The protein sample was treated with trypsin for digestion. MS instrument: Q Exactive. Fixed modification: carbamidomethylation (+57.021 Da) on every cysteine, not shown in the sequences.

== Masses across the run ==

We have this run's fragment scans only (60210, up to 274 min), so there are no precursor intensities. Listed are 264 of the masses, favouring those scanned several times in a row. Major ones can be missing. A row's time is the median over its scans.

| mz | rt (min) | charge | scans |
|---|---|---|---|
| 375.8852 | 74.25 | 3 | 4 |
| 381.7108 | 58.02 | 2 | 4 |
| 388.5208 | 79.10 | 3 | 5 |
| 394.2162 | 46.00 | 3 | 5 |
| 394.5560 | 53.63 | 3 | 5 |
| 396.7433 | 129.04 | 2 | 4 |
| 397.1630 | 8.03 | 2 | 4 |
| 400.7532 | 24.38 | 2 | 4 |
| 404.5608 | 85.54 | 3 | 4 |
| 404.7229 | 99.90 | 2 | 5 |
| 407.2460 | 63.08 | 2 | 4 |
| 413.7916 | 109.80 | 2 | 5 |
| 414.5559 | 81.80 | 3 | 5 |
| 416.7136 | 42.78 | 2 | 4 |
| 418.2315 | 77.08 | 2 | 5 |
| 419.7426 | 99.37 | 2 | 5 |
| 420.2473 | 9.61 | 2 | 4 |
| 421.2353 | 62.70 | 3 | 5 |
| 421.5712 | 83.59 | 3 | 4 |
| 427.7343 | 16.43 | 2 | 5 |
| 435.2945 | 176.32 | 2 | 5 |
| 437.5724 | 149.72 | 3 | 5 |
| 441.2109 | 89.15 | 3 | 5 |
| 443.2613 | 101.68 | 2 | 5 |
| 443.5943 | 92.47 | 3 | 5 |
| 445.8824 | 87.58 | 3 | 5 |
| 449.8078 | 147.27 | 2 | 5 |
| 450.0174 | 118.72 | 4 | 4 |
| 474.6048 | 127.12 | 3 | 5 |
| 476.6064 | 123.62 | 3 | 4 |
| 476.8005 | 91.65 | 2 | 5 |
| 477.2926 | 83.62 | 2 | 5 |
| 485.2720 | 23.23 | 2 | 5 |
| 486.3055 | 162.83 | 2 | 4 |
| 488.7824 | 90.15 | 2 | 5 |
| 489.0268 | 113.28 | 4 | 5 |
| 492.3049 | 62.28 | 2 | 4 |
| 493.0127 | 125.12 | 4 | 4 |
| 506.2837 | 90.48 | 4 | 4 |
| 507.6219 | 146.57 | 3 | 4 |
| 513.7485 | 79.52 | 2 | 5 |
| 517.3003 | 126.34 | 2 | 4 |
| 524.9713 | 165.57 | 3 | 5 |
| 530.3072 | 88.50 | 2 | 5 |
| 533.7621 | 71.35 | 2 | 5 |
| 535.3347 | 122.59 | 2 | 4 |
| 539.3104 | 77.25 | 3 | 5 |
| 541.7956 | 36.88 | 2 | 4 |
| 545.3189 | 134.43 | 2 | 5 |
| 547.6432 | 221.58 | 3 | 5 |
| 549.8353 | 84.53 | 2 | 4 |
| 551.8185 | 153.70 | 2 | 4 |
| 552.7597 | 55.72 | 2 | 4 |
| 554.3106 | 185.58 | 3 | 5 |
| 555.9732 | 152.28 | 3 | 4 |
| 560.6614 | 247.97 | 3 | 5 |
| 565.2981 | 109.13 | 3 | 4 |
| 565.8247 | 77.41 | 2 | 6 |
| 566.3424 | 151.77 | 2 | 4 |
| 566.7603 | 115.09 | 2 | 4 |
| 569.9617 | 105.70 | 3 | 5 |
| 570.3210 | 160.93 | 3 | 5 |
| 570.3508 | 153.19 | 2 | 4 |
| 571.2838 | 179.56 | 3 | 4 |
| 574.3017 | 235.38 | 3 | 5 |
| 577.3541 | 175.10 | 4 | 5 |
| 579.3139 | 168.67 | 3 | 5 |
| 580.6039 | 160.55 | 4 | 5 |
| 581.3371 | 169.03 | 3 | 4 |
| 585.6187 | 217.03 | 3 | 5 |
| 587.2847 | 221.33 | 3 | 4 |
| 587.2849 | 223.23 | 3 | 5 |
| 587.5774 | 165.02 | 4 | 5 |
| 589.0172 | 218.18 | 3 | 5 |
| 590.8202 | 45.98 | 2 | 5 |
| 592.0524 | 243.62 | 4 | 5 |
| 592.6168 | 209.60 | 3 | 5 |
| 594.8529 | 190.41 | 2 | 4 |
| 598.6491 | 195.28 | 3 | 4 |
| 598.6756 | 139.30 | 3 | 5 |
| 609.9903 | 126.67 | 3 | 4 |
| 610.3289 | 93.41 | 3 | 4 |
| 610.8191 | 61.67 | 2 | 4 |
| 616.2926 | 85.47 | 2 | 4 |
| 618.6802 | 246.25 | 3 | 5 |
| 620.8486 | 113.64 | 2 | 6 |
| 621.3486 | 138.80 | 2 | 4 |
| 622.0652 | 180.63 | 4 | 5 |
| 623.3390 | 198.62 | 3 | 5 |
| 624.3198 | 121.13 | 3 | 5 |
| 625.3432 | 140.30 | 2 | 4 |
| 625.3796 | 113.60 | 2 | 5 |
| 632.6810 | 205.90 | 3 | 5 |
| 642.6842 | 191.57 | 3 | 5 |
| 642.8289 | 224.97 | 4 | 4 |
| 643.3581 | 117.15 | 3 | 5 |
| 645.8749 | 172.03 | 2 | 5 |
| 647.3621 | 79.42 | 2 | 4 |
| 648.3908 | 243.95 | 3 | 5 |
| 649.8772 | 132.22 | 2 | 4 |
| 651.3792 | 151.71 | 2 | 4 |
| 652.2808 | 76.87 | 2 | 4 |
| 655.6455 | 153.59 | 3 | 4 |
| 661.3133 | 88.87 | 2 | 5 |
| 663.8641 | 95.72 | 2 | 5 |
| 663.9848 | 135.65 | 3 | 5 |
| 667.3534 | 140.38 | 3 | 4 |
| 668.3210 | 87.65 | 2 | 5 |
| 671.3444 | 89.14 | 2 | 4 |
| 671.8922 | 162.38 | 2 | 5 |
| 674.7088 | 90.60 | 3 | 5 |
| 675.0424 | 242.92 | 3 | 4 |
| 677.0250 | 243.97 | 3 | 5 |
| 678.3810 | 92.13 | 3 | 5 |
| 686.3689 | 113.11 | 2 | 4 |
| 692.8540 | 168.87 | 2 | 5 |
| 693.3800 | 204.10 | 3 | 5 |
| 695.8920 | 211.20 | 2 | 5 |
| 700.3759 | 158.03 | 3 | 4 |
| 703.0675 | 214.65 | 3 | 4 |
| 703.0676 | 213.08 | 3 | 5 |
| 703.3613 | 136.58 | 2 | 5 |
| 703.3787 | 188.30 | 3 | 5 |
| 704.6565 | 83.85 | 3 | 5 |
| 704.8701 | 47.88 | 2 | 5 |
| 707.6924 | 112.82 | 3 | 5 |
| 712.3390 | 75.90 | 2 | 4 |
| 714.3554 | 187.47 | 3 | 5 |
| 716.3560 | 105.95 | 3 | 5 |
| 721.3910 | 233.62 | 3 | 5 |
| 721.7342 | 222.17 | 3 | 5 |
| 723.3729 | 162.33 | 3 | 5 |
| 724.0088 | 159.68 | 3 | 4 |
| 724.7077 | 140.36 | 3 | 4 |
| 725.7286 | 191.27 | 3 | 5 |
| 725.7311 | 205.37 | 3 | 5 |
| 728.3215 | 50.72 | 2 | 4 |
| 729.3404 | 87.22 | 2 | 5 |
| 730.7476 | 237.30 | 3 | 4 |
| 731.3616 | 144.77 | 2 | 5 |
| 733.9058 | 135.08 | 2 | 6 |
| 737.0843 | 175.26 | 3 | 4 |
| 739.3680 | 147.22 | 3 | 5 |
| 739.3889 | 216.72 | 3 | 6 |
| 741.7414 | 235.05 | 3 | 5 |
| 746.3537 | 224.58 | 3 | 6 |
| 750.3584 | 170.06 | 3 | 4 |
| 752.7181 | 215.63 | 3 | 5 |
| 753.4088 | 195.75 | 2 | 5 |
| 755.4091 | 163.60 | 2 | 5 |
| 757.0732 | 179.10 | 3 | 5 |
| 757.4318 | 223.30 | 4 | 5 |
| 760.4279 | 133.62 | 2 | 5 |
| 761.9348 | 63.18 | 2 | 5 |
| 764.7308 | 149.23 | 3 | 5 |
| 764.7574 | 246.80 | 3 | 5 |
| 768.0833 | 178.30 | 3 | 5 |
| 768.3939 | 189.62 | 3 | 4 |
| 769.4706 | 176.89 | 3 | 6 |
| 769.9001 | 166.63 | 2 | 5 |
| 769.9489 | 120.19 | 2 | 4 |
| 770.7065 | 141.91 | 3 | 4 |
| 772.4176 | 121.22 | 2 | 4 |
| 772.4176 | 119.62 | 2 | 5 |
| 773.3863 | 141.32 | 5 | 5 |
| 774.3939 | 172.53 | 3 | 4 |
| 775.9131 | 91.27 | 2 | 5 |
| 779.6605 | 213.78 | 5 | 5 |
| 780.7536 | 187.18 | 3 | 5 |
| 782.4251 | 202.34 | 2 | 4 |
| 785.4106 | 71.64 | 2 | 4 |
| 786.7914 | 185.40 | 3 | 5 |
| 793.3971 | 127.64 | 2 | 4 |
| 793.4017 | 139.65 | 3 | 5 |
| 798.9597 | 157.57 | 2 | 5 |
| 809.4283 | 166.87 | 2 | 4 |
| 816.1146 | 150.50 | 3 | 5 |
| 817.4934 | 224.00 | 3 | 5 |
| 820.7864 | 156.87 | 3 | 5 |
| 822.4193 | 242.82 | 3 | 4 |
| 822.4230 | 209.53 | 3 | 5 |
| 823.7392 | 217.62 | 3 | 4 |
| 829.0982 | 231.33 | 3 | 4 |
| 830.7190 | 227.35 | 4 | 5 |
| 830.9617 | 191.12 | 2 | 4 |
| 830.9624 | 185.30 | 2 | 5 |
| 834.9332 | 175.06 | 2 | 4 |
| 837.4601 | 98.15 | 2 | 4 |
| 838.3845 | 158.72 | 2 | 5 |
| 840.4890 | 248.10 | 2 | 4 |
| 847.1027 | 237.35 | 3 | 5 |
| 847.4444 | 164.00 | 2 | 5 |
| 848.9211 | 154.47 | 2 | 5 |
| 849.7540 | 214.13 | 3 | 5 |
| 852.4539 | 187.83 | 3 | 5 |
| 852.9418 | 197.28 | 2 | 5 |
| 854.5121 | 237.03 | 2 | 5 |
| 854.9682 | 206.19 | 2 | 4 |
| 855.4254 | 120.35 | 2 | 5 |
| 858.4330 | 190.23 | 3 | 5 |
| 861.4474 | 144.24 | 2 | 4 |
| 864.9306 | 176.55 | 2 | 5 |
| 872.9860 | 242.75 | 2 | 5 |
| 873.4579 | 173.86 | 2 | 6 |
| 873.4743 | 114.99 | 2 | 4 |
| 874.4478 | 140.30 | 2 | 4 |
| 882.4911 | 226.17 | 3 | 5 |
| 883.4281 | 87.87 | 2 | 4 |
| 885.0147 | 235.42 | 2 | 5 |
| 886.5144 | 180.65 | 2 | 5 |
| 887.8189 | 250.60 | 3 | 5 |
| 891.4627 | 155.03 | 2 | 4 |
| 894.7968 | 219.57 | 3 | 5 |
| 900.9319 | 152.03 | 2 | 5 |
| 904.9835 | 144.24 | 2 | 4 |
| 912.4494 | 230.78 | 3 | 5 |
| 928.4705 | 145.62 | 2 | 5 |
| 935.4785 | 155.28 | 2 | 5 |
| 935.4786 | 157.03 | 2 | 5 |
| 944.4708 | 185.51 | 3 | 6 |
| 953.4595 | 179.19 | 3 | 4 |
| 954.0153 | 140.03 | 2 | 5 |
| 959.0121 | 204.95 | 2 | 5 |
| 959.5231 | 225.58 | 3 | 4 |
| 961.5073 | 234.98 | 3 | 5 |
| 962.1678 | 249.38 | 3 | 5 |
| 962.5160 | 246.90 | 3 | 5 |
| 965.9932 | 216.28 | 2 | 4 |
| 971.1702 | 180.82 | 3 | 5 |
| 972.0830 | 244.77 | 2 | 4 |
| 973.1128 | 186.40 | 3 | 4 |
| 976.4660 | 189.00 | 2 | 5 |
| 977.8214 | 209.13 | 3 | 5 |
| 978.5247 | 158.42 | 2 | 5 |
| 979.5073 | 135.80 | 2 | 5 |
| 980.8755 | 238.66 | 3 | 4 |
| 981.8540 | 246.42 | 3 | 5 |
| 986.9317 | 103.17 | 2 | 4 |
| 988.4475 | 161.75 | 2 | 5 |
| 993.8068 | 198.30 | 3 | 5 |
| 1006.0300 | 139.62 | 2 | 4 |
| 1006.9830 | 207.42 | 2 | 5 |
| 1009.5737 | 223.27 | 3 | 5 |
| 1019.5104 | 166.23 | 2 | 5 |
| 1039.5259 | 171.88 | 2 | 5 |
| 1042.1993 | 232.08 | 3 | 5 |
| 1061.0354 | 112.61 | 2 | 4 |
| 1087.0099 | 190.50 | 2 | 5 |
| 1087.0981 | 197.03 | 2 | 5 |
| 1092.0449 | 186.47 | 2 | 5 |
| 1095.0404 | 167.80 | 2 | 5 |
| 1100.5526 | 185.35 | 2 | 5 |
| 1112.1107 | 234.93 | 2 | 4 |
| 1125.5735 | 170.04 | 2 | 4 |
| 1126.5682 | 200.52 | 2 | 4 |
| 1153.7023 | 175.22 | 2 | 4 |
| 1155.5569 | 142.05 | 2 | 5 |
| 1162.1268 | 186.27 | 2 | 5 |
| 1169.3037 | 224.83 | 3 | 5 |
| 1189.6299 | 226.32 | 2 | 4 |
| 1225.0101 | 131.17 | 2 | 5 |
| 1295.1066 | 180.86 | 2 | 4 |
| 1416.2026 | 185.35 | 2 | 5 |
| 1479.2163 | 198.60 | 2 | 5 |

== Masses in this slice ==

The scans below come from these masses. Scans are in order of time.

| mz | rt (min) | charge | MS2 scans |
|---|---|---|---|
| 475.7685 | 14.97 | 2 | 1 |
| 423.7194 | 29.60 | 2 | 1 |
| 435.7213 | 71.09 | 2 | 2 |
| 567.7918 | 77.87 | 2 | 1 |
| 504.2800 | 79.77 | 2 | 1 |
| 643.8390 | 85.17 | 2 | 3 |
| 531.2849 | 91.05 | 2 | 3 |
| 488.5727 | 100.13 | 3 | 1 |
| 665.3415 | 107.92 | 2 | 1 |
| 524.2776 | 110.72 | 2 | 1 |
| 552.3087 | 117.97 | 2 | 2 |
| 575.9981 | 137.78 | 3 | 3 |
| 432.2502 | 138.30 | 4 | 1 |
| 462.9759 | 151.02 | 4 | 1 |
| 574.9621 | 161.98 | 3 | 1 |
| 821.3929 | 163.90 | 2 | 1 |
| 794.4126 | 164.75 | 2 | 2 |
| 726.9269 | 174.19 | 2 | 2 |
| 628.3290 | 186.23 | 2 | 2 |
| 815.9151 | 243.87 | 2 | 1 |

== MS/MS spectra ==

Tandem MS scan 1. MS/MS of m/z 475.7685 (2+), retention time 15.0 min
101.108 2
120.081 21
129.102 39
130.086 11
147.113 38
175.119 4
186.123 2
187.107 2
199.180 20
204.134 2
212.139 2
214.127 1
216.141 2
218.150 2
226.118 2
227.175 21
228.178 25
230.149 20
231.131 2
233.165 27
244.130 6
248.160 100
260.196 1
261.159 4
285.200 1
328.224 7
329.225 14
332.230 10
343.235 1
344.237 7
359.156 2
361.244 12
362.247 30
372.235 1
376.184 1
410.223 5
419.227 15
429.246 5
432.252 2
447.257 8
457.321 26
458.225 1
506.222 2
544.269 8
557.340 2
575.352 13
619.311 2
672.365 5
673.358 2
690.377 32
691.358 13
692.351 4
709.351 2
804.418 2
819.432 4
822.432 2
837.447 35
Top candidate: LFDKDGKK (prob. 95%)
Identified fragments: 147.113 is y1 | 332.230 is y3 | 447.257 is y4 | 575.352 is y5 | 690.377 is y6 | 837.447 is y7 | 419.227 is y7^2+ | 261.159 is b2 | 376.184 is b3 | 619.311 is b5 | 804.418 is b7 | 129.102 is y1-H2O | 130.086 is y1-NH3 | 429.246 is y4-H2O | 557.340 is y5-H2O | 672.365 is y6-H2O | 673.358 is y6-NH3 | 819.432 is y7-H2O | 410.223 is y7-H2O^2+ | 244.130 is b4-NH3^2+ | 233.165 is a2 | 359.156 is int. DKD | 506.222 is int. FDKD | 101.108 is Imm-K | 120.081 is Imm-F

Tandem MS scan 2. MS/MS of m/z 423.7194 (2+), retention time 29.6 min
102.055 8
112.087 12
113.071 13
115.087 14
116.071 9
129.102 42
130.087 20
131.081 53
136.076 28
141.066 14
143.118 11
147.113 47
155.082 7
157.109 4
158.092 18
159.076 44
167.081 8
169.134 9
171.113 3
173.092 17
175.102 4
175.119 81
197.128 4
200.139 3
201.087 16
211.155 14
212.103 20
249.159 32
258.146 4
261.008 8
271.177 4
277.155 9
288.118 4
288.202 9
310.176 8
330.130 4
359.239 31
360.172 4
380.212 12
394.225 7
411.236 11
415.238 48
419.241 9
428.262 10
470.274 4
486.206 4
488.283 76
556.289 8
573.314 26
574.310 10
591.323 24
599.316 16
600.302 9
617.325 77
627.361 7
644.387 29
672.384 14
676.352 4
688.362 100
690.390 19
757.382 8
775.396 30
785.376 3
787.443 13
Top candidate: ASAEEALR (prob. 95%)
Identified fragments: 175.119 is y1 | 288.202 is y2 | 359.239 is y3 | 488.283 is y4 | 617.325 is y5 | 688.362 is y6 | 775.396 is y7 | 159.076 is b2 | 157.109 is y1-H2O | 158.092 is y1-NH3 | 271.177 is y2-NH3 | 470.274 is y4-H2O | 599.316 is y5-H2O | 600.302 is y5-NH3 | 757.382 is y7-H2O | 141.066 is b2-H2O | 212.103 is b3-H2O | 131.081 is a2 | 173.092 is int. AE-CO | 201.087 is int. AE | 288.118 is int. SAE | 330.130 is int. AEE | 102.055 is Imm-E | 112.087 is Imm-R-NH3

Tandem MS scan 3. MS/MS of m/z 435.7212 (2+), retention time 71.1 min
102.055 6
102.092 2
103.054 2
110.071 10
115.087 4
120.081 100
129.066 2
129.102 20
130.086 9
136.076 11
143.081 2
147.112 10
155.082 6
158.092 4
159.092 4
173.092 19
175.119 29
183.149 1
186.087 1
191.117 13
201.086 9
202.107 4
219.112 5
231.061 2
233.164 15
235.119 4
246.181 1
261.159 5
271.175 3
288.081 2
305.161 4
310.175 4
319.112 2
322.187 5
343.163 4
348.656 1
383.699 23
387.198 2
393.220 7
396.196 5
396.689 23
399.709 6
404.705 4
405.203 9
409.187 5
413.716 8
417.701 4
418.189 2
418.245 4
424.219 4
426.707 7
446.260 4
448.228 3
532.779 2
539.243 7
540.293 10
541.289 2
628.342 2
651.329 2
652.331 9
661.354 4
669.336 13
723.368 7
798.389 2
Top candidate: AFLDYNK (prob. 80%)
Identified fragments: 147.112 is y1 | 261.159 is y2 | 424.219 is y3 | 539.243 is y4 | 652.331 is y5 | 219.112 is b2 | 129.102 is y1-H2O | 130.086 is y1-NH3 | 191.117 is a2 | 120.081 is Imm-F | 136.076 is Imm-Y

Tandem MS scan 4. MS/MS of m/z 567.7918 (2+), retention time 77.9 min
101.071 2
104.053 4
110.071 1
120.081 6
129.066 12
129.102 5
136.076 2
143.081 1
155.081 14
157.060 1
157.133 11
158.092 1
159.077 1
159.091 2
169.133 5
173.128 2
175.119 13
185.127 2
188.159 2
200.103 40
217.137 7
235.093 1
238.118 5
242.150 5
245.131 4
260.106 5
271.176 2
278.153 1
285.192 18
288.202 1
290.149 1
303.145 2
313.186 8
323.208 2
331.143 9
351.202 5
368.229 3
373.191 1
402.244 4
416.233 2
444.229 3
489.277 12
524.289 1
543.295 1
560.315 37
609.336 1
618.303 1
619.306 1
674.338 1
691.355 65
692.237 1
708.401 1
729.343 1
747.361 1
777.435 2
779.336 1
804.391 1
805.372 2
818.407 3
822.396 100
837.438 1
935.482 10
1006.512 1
Top candidate: AGAIMMASNIR (prob. 99%)
Identified fragments: 175.119 is y1 | 288.202 is y2 | 402.244 is y3 | 489.277 is y4 | 560.315 is y5 | 691.355 is y6 | 822.396 is y7 | 935.482 is y8 | 1006.512 is y9 | 129.066 is b2 | 200.103 is b3 | 313.186 is b4 | 444.229 is b5 | 158.092 is y1-NH3 | 271.176 is y2-NH3 | 804.391 is y7-H2O | 805.372 is y7-NH3 | 101.071 is a2 | 285.192 is a4 | 416.233 is a5 | 157.133 is int. AI-CO | 159.077 is int. AS | 185.127 is int. AI | 217.137 is int. IM-CO | 242.150 is int. GAI | 245.131 is int. IM | 373.191 is int. GAIM | 104.053 is Imm-M

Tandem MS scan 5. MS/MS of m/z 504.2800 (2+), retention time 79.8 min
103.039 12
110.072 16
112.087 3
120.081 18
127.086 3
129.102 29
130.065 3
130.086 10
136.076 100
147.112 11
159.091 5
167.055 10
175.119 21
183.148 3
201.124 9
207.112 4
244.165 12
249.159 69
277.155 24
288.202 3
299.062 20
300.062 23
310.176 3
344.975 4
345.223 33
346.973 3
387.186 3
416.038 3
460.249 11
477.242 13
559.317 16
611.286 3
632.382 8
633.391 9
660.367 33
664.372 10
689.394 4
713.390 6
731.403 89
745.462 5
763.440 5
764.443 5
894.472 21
Top candidate: LYATVDLGR (prob. 99%)
Identified fragments: 175.119 is y1 | 345.223 is y3 | 460.249 is y4 | 559.317 is y5 | 660.367 is y6 | 731.403 is y7 | 894.472 is y8 | 277.155 is b2 | 713.390 is y7-H2O | 249.159 is a2 | 201.124 is int. TV | 387.186 is int. ATVD | 112.087 is Imm-R-NH3 | 136.076 is Imm-Y

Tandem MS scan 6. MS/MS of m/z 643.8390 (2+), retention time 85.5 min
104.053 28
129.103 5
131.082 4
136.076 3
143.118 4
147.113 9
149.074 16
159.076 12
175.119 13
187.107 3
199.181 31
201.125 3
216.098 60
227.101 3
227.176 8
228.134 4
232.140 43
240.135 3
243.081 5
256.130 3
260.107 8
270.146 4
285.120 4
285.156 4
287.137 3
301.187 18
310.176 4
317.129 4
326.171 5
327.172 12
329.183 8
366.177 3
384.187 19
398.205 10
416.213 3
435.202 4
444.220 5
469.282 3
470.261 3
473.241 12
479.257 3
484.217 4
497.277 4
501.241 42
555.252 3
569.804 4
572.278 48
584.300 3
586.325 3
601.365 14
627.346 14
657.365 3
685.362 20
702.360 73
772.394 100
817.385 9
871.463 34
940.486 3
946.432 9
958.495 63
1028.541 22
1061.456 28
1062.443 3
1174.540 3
Top candidate: TGGLSVSLAGPDGR (prob. 99%)
Identified fragments: 175.119 is y1 | 232.140 is y2 | 444.220 is y4 | 501.241 is y5 | 572.278 is y6 | 685.362 is y7 | 772.394 is y8 | 871.463 is y9 | 958.495 is y10 | 159.076 is b2 | 216.098 is b3 | 329.183 is b4 | 416.213 is b5 | 484.217 is y5-NH3 | 555.252 is y6-NH3 | 940.486 is y10-H2O | 398.205 is b5-H2O | 497.277 is b6-H2O | 584.300 is b7-H2O | 131.082 is a2 | 301.187 is a4 | 187.107 is int. SV | 201.125 is int. LS | 228.134 is int. GGL
Another precursor seems to contribute: LLDEDPAVMER, charge 2, m/z 644.32; its peaks: 227.176 is b2 | 435.202 is y3 | 702.360 is y6 | 817.385 is y7 | 946.432 is y8 | 1061.456 is y9 | 1174.540 is y10

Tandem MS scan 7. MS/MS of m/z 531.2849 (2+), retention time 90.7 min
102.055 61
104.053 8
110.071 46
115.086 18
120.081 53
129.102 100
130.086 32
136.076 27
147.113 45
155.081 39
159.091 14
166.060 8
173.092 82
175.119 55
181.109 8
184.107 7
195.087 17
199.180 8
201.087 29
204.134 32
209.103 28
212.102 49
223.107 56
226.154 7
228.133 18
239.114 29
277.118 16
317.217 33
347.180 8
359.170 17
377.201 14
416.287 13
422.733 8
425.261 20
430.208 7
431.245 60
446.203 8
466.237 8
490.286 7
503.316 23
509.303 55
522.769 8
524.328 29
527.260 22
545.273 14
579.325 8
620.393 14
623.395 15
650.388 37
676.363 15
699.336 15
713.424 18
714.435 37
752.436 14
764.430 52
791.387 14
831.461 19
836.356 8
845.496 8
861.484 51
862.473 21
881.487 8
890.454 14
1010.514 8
Top candidate: AEPNFSVLGK (prob. 99%)
Identified fragments: 147.113 is y1 | 204.134 is y2 | 317.217 is y3 | 416.287 is y4 | 503.316 is y5 | 650.388 is y6 | 764.430 is y7 | 861.484 is y8 | 431.245 is y8^2+ | 201.087 is b2 | 129.102 is y1-H2O | 130.086 is y1-NH3 | 422.733 is y8-NH3^2+ | 173.092 is a2 | 522.769 is p-NH3^2+ | 359.170 is int. PNF | 446.203 is int. PNFS | 545.273 is int. PNFSV | 102.055 is Imm-E | 120.081 is Imm-F

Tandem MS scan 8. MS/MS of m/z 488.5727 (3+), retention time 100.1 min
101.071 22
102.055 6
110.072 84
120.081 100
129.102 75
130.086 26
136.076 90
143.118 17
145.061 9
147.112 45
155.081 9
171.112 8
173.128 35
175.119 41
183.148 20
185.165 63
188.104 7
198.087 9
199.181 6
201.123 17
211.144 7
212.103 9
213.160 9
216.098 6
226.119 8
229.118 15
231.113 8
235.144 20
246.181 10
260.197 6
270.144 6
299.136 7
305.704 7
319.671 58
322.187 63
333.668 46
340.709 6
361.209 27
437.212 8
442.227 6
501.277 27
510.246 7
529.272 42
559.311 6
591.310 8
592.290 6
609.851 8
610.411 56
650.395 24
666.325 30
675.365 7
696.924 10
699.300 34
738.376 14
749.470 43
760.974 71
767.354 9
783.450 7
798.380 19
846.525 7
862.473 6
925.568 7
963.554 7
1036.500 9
Top candidate: SRDGLHVFDDFR (prob. 90%)
Identified fragments: 175.119 is y1 | 322.187 is y2 | 437.212 is y3 | 699.300 is y5 | 798.380 is y6 | 529.272 is b5 | 666.325 is b6 | 333.668 is b6^2+ | 501.277 is a5 | 110.072 is Imm-H | 120.081 is Imm-F

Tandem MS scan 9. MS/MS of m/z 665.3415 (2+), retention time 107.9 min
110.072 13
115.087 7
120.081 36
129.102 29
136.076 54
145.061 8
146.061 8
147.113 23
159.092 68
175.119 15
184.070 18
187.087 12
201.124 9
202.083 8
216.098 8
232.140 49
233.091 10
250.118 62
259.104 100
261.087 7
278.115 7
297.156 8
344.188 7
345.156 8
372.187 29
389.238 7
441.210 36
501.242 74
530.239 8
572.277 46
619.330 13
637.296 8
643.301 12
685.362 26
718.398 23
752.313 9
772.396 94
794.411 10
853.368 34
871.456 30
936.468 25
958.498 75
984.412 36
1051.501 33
Relative to scan 6, the neutral mass is about 43.00 Da heavier. Recurring here: that scan's y1, y2, y5, y6, y7, y8, y9 and y10. Shifted by that mass: that scan's b2 to 202.083, b3 to 259.104, b4 to 372.187.
Top candidate: (carb)-TGGLSVSLAGPDGR (prob. 90%)
Identified fragments: 175.119 is y1 | 232.140 is y2 | 501.242 is y5 | 572.277 is y6 | 685.362 is y7 | 772.396 is y8 | 871.456 is y9 | 958.498 is y10 | 145.061 is b1 | 202.083 is b2 | 259.104 is b3 | 372.187 is b4 | 184.070 is b2-H2O | 441.210 is b5-H2O | 201.124 is int. LS

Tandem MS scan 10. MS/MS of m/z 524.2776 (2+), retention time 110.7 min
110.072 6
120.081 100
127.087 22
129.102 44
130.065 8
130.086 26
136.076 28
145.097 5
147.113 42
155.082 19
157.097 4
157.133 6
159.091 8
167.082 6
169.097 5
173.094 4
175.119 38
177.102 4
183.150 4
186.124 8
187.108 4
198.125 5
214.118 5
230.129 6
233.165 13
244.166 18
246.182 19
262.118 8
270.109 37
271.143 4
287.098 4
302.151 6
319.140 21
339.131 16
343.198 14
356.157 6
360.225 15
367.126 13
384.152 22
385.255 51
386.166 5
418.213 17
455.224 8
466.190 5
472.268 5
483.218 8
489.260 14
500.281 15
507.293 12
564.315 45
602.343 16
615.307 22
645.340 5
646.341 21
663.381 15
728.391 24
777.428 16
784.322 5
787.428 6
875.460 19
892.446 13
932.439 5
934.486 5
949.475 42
Top candidate: ATFLDDPLR (prob. 99%)
Identified fragments: 175.119 is y1 | 385.255 is y3 | 500.281 is y4 | 615.307 is y5 | 728.391 is y6 | 875.460 is y7 | 173.094 is b2 | 155.082 is b2-H2O | 302.151 is b3-H2O | 145.097 is a2 | 120.081 is Imm-F

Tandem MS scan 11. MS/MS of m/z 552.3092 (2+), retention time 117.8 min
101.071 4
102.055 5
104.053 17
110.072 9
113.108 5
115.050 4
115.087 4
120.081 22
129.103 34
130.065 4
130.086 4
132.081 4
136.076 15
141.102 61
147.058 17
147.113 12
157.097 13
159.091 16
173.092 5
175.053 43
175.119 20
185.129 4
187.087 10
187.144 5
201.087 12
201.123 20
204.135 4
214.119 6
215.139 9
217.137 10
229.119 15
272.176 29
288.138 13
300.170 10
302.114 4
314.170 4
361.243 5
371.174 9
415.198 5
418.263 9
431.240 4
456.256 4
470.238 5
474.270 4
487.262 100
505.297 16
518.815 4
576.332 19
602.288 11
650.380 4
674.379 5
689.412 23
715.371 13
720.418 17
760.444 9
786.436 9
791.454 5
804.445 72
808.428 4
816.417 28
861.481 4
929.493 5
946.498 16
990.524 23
Top candidate: IWDLASGTLK (prob. 99%)
Identified fragments: 147.113 is y1 | 361.243 is y3 | 418.263 is y4 | 505.297 is y5 | 576.332 is y6 | 689.412 is y7 | 804.445 is y8 | 990.524 is y9 | 300.170 is b2 | 415.198 is b3 | 129.103 is y1-H2O | 130.086 is y1-NH3 | 786.436 is y8-H2O | 272.176 is a2 | 159.091 is Imm-W

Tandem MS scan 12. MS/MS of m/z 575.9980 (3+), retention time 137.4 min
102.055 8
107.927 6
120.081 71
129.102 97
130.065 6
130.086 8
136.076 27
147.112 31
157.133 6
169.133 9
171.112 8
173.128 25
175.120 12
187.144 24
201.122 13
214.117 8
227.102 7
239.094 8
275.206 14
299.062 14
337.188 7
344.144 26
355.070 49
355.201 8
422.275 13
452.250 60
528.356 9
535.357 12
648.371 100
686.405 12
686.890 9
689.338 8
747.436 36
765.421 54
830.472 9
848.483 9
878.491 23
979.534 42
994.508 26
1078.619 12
Top candidate: KPEPPVVTLDDLFKK (prob. 99%)
Identified fragments: 147.112 is y1 | 275.206 is y2 | 422.275 is y3 | 535.357 is y4 | 765.421 is y6 | 878.491 is y7 | 979.534 is y8 | 1078.619 is y9 | 686.405 is y12^2+ | 355.201 is b3 | 452.250 is b4 | 648.371 is b6 | 747.436 is b7 | 848.483 is b8 | 129.102 is y1-H2O | 130.086 is y1-NH3 | 337.188 is b3-H2O | 830.472 is b8-H2O | 173.128 is int. VT-CO | 201.122 is int. VT | 227.102 is int. PE | 344.144 is int. LDD | 102.055 is Imm-E | 120.081 is Imm-F

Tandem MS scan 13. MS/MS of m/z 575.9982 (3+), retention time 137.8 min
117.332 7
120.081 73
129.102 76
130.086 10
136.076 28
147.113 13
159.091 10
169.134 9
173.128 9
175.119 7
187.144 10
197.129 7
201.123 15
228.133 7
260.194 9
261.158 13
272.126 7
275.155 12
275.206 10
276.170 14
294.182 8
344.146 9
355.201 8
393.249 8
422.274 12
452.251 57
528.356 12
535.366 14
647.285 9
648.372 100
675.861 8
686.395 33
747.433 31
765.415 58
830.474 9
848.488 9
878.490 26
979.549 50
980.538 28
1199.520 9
The same precursor as scan 12 and at about the same time. Recurring here: scan 12's y1, y2, y3, y4, y6, y7, y8 and y12^2+.
Top candidate: KPEPPVVTLDDLFKK (prob. 99%)
Identified fragments: 147.113 is y1 | 275.206 is y2 | 422.274 is y3 | 535.366 is y4 | 765.415 is y6 | 878.490 is y7 | 979.549 is y8 | 686.395 is y12^2+ | 355.201 is b3 | 452.251 is b4 | 275.155 is b5^2+ | 648.372 is b6 | 747.433 is b7 | 848.488 is b8 | 129.102 is y1-H2O | 130.086 is y1-NH3 | 830.474 is b8-H2O | 169.134 is int. PV-CO | 173.128 is int. VT-CO | 197.129 is int. PV | 201.123 is int. VT | 261.158 is int. LF | 276.170 is int. FK | 294.182 is int. PPV | 344.146 is int. LDD | 393.249 is int. PPVV | 120.081 is Imm-F

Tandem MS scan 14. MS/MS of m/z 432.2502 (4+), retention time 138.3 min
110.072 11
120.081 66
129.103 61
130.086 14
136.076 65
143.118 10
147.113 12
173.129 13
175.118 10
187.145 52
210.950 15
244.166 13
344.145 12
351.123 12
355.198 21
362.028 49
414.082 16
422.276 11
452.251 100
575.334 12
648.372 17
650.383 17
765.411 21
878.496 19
Same neutral mass as scan 12, in a different charge state. The peaks in common include that scan's b3, b4, b6, y1, y3, y6 and y7.
Top candidate: KPEPPVVTLDDLFKK (prob. 99%)
Identified fragments: 147.113 is y1 | 422.276 is y3 | 650.383 is y5 | 765.411 is y6 | 878.496 is y7 | 355.198 is b3 | 452.251 is b4 | 648.372 is b6 | 129.103 is y1-H2O | 130.086 is y1-NH3 | 344.145 is int. LDD | 120.081 is Imm-F

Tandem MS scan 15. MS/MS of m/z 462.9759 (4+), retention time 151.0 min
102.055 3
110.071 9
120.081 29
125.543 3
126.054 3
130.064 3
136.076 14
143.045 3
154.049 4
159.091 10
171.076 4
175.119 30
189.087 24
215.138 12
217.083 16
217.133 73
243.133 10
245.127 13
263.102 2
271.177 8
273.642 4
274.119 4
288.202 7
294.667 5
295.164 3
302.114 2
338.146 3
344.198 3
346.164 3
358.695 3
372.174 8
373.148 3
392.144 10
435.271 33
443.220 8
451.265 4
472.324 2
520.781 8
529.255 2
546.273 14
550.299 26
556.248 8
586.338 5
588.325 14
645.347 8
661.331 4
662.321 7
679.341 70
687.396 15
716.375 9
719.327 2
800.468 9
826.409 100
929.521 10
Top candidate: AEHAFYLDWAVHSFR (prob. 99%)
Identified fragments: 175.119 is y1 | 546.273 is y4 | 273.642 is y4^2+ | 645.347 is y5 | 716.375 is y6 | 358.695 is y6^2+ | 338.146 is b3 | 556.248 is b5 | 529.255 is y4-NH3 | 443.220 is y7-NH3^2+ | 373.148 is int. DWA | 102.055 is Imm-E | 110.071 is Imm-H | 120.081 is Imm-F | 136.076 is Imm-Y | 159.091 is Imm-W

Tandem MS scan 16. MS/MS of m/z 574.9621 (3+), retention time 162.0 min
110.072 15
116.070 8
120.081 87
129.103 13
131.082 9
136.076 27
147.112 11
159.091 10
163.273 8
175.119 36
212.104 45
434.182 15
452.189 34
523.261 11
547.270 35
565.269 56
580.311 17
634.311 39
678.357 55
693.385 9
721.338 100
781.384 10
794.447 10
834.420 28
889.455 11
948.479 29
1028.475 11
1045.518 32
Top candidate: EGHQIIPNISSWWR (prob. 99%)
Identified fragments: 175.119 is y1 | 547.270 is y3 | 634.311 is y4 | 721.338 is y5 | 834.420 is y6 | 948.479 is y7 | 1045.518 is y8 | 523.261 is y8^2+ | 452.189 is b4 | 565.269 is b5 | 678.357 is b6 | 889.455 is b8 | 1028.475 is y8-NH3 | 434.182 is b4-H2O | 212.104 is int. PN | 110.072 is Imm-H | 159.091 is Imm-W

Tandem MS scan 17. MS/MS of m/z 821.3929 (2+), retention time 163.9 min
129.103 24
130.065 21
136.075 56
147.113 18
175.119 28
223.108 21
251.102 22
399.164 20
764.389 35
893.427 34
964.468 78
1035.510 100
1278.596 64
Top candidate: YSINEAAELFEEAR (prob. 99%)
Identified fragments: 175.119 is y1 | 764.389 is y6 | 893.427 is y7 | 964.468 is y8 | 1035.510 is y9 | 1278.596 is y11 | 251.102 is b2 | 223.108 is a2 | 136.075 is Imm-Y

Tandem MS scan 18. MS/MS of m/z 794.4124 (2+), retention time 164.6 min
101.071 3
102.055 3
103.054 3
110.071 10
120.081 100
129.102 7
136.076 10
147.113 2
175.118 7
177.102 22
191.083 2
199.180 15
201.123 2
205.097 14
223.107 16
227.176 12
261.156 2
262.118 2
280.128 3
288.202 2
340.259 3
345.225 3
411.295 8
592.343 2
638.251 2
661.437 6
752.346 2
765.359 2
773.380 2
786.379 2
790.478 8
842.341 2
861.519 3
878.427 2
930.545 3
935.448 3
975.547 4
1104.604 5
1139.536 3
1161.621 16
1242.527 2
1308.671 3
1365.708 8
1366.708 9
Top candidate: LLLAIHEANEGFGFG (prob. 99%)
Identified fragments: 223.107 is y2 | 280.128 is y3 | 227.176 is b2 | 340.259 is b3 | 411.295 is b4 | 661.437 is b6 | 790.478 is b7 | 861.519 is b8 | 975.547 is b9 | 1104.604 is b10 | 1161.621 is b11 | 1365.708 is b13 | 205.097 is y2-H2O | 262.118 is y3-H2O | 199.180 is a2 | 102.055 is Imm-E | 110.071 is Imm-H | 120.081 is Imm-F | 1366.708 is b13 13C

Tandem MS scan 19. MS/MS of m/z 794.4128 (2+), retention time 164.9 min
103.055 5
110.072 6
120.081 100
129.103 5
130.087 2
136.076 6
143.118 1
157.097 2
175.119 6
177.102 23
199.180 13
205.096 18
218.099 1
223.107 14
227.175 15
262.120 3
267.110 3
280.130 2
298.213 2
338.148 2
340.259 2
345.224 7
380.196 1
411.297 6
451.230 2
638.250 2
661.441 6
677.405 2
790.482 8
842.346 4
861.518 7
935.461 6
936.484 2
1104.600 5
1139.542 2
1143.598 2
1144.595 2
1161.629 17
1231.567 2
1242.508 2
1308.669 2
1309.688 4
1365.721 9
The same precursor as scan 18 and at about the same time. The peaks in common include that scan's b6, b7, b8, b10, b11, b13, y2 and y3.
Top candidate: LLLAIHEANEGFGFG (prob. 99%)
Identified fragments: 223.107 is y2 | 280.130 is y3 | 227.175 is b2 | 340.259 is b3 | 411.297 is b4 | 661.441 is b6 | 790.482 is b7 | 861.518 is b8 | 1104.600 is b10 | 1161.629 is b11 | 1365.721 is b13 | 205.096 is y2-H2O | 262.120 is y3-H2O | 1143.598 is b11-H2O | 1144.595 is b11-NH3 | 199.180 is a2 | 267.110 is int. HE | 298.213 is int. LLA | 338.148 is int. HEA | 380.196 is int. IHE | 451.230 is int. AIHE | 110.072 is Imm-H | 120.081 is Imm-F

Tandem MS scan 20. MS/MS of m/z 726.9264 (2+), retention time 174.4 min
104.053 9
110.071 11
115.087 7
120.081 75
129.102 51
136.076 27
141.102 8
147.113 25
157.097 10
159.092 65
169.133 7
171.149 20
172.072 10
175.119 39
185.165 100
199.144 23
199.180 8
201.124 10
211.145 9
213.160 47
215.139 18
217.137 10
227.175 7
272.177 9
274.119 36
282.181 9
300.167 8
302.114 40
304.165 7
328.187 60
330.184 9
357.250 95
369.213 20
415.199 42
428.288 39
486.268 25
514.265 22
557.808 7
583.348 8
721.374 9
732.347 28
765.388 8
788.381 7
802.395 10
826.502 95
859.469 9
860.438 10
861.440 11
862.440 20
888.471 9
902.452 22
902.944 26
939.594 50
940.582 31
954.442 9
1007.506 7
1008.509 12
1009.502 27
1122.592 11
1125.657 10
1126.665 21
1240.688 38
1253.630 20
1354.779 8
Top candidate: VLDWLTPSIAPLK (prob. 99%)
Identified fragments: 147.113 is y1 | 357.250 is y3 | 428.288 is y4 | 826.502 is y8 | 939.594 is y9 | 1125.657 is y10 | 1240.688 is y11 | 213.160 is b2 | 328.187 is b3 | 514.265 is b4 | 129.102 is y1-H2O | 185.165 is a2 | 486.268 is a4 | 201.124 is int. SI | 211.145 is int. PL | 215.139 is int. LT | 274.119 is int. DW-CO | 282.181 is int. IAP | 302.114 is int. DW | 369.213 is int. PSIA | 415.199 is int. LDW | 159.092 is Imm-W

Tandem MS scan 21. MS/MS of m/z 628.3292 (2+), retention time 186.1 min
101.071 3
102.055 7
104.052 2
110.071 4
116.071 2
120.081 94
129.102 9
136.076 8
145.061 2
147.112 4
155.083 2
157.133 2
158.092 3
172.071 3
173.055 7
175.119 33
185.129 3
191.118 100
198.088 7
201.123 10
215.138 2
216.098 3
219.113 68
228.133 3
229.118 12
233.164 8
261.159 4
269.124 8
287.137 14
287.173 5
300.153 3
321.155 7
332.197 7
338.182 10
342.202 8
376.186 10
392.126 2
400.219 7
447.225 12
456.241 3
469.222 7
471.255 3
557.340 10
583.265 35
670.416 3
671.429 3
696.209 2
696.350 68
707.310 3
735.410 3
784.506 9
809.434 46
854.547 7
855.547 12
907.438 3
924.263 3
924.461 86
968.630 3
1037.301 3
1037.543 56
Top candidate: AFLDILNMYR (prob. 99%)
Identified fragments: 175.119 is y1 | 338.182 is y2 | 469.222 is y3 | 583.265 is y4 | 696.350 is y5 | 809.434 is y6 | 924.461 is y7 | 1037.543 is y8 | 219.113 is b2 | 332.197 is b3 | 447.225 is b4 | 158.092 is y1-NH3 | 321.155 is y2-NH3 | 907.438 is y7-NH3 | 191.118 is a2 | 201.123 is int. LD-CO | 228.133 is int. LN | 229.118 is int. LD | 233.164 is int. FL-CO | 261.159 is int. FL | 342.202 is int. LDI | 376.186 is int. FLD | 104.052 is Imm-M | 120.081 is Imm-F | 136.076 is Imm-Y

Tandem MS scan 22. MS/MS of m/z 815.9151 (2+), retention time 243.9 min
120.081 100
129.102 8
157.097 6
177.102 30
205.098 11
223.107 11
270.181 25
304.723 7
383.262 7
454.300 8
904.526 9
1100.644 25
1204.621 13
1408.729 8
Compared with scan 19, the neutral mass is about 43.00 Da heavier. Recurring here: scan 19's y2. Shifted by that mass: that scan's b2 to 270.181, b3 to 383.262, b4 to 454.300, b8 to 904.526, b11 to 1204.621.
Top candidate: (carb)-LLLAIHEANEGFGFG (prob. 85%)
Identified fragments: 223.107 is y2 | 157.097 is b1 | 270.181 is b2 | 383.262 is b3 | 454.300 is b4 | 904.526 is b8 | 1204.621 is b11 | 1408.729 is b13 | 205.098 is y2-H2O | 129.102 is a1 | 120.081 is Imm-F

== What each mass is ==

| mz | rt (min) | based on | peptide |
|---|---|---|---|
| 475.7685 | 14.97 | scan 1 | LFDKDGKK |
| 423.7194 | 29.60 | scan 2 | ASAEEALR |
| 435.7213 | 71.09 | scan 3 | AFLDYNK (uncertain) |
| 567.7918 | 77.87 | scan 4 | AGAIMMASNIR |
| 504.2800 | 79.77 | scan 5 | LYATVDLGR |
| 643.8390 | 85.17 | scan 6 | TGGLSVSLAGPDGR |
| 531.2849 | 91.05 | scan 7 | AEPNFSVLGK |
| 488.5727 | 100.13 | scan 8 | SRDGLHVFDDFR |
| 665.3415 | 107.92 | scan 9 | (carb)-TGGLSVSLAGPDGR |
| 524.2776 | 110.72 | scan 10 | ATFLDDPLR |
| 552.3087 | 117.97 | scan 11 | IWDLASGTLK |
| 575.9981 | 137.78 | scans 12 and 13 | KPEPPVVTLDDLFKK |
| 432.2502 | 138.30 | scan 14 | KPEPPVVTLDDLFKK |
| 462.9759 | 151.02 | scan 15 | AEHAFYLDWAVHSFR |
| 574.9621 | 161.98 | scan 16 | EGHQIIPNISSWWR |
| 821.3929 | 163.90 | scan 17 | YSINEAAELFEEAR |
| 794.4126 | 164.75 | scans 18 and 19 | LLLAIHEANEGFGFG |
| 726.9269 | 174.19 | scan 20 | VLDWLTPSIAPLK |
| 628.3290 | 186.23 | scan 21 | AFLDILNMYR |
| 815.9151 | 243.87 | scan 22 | (carb)-LLLAIHEANEGFGFG |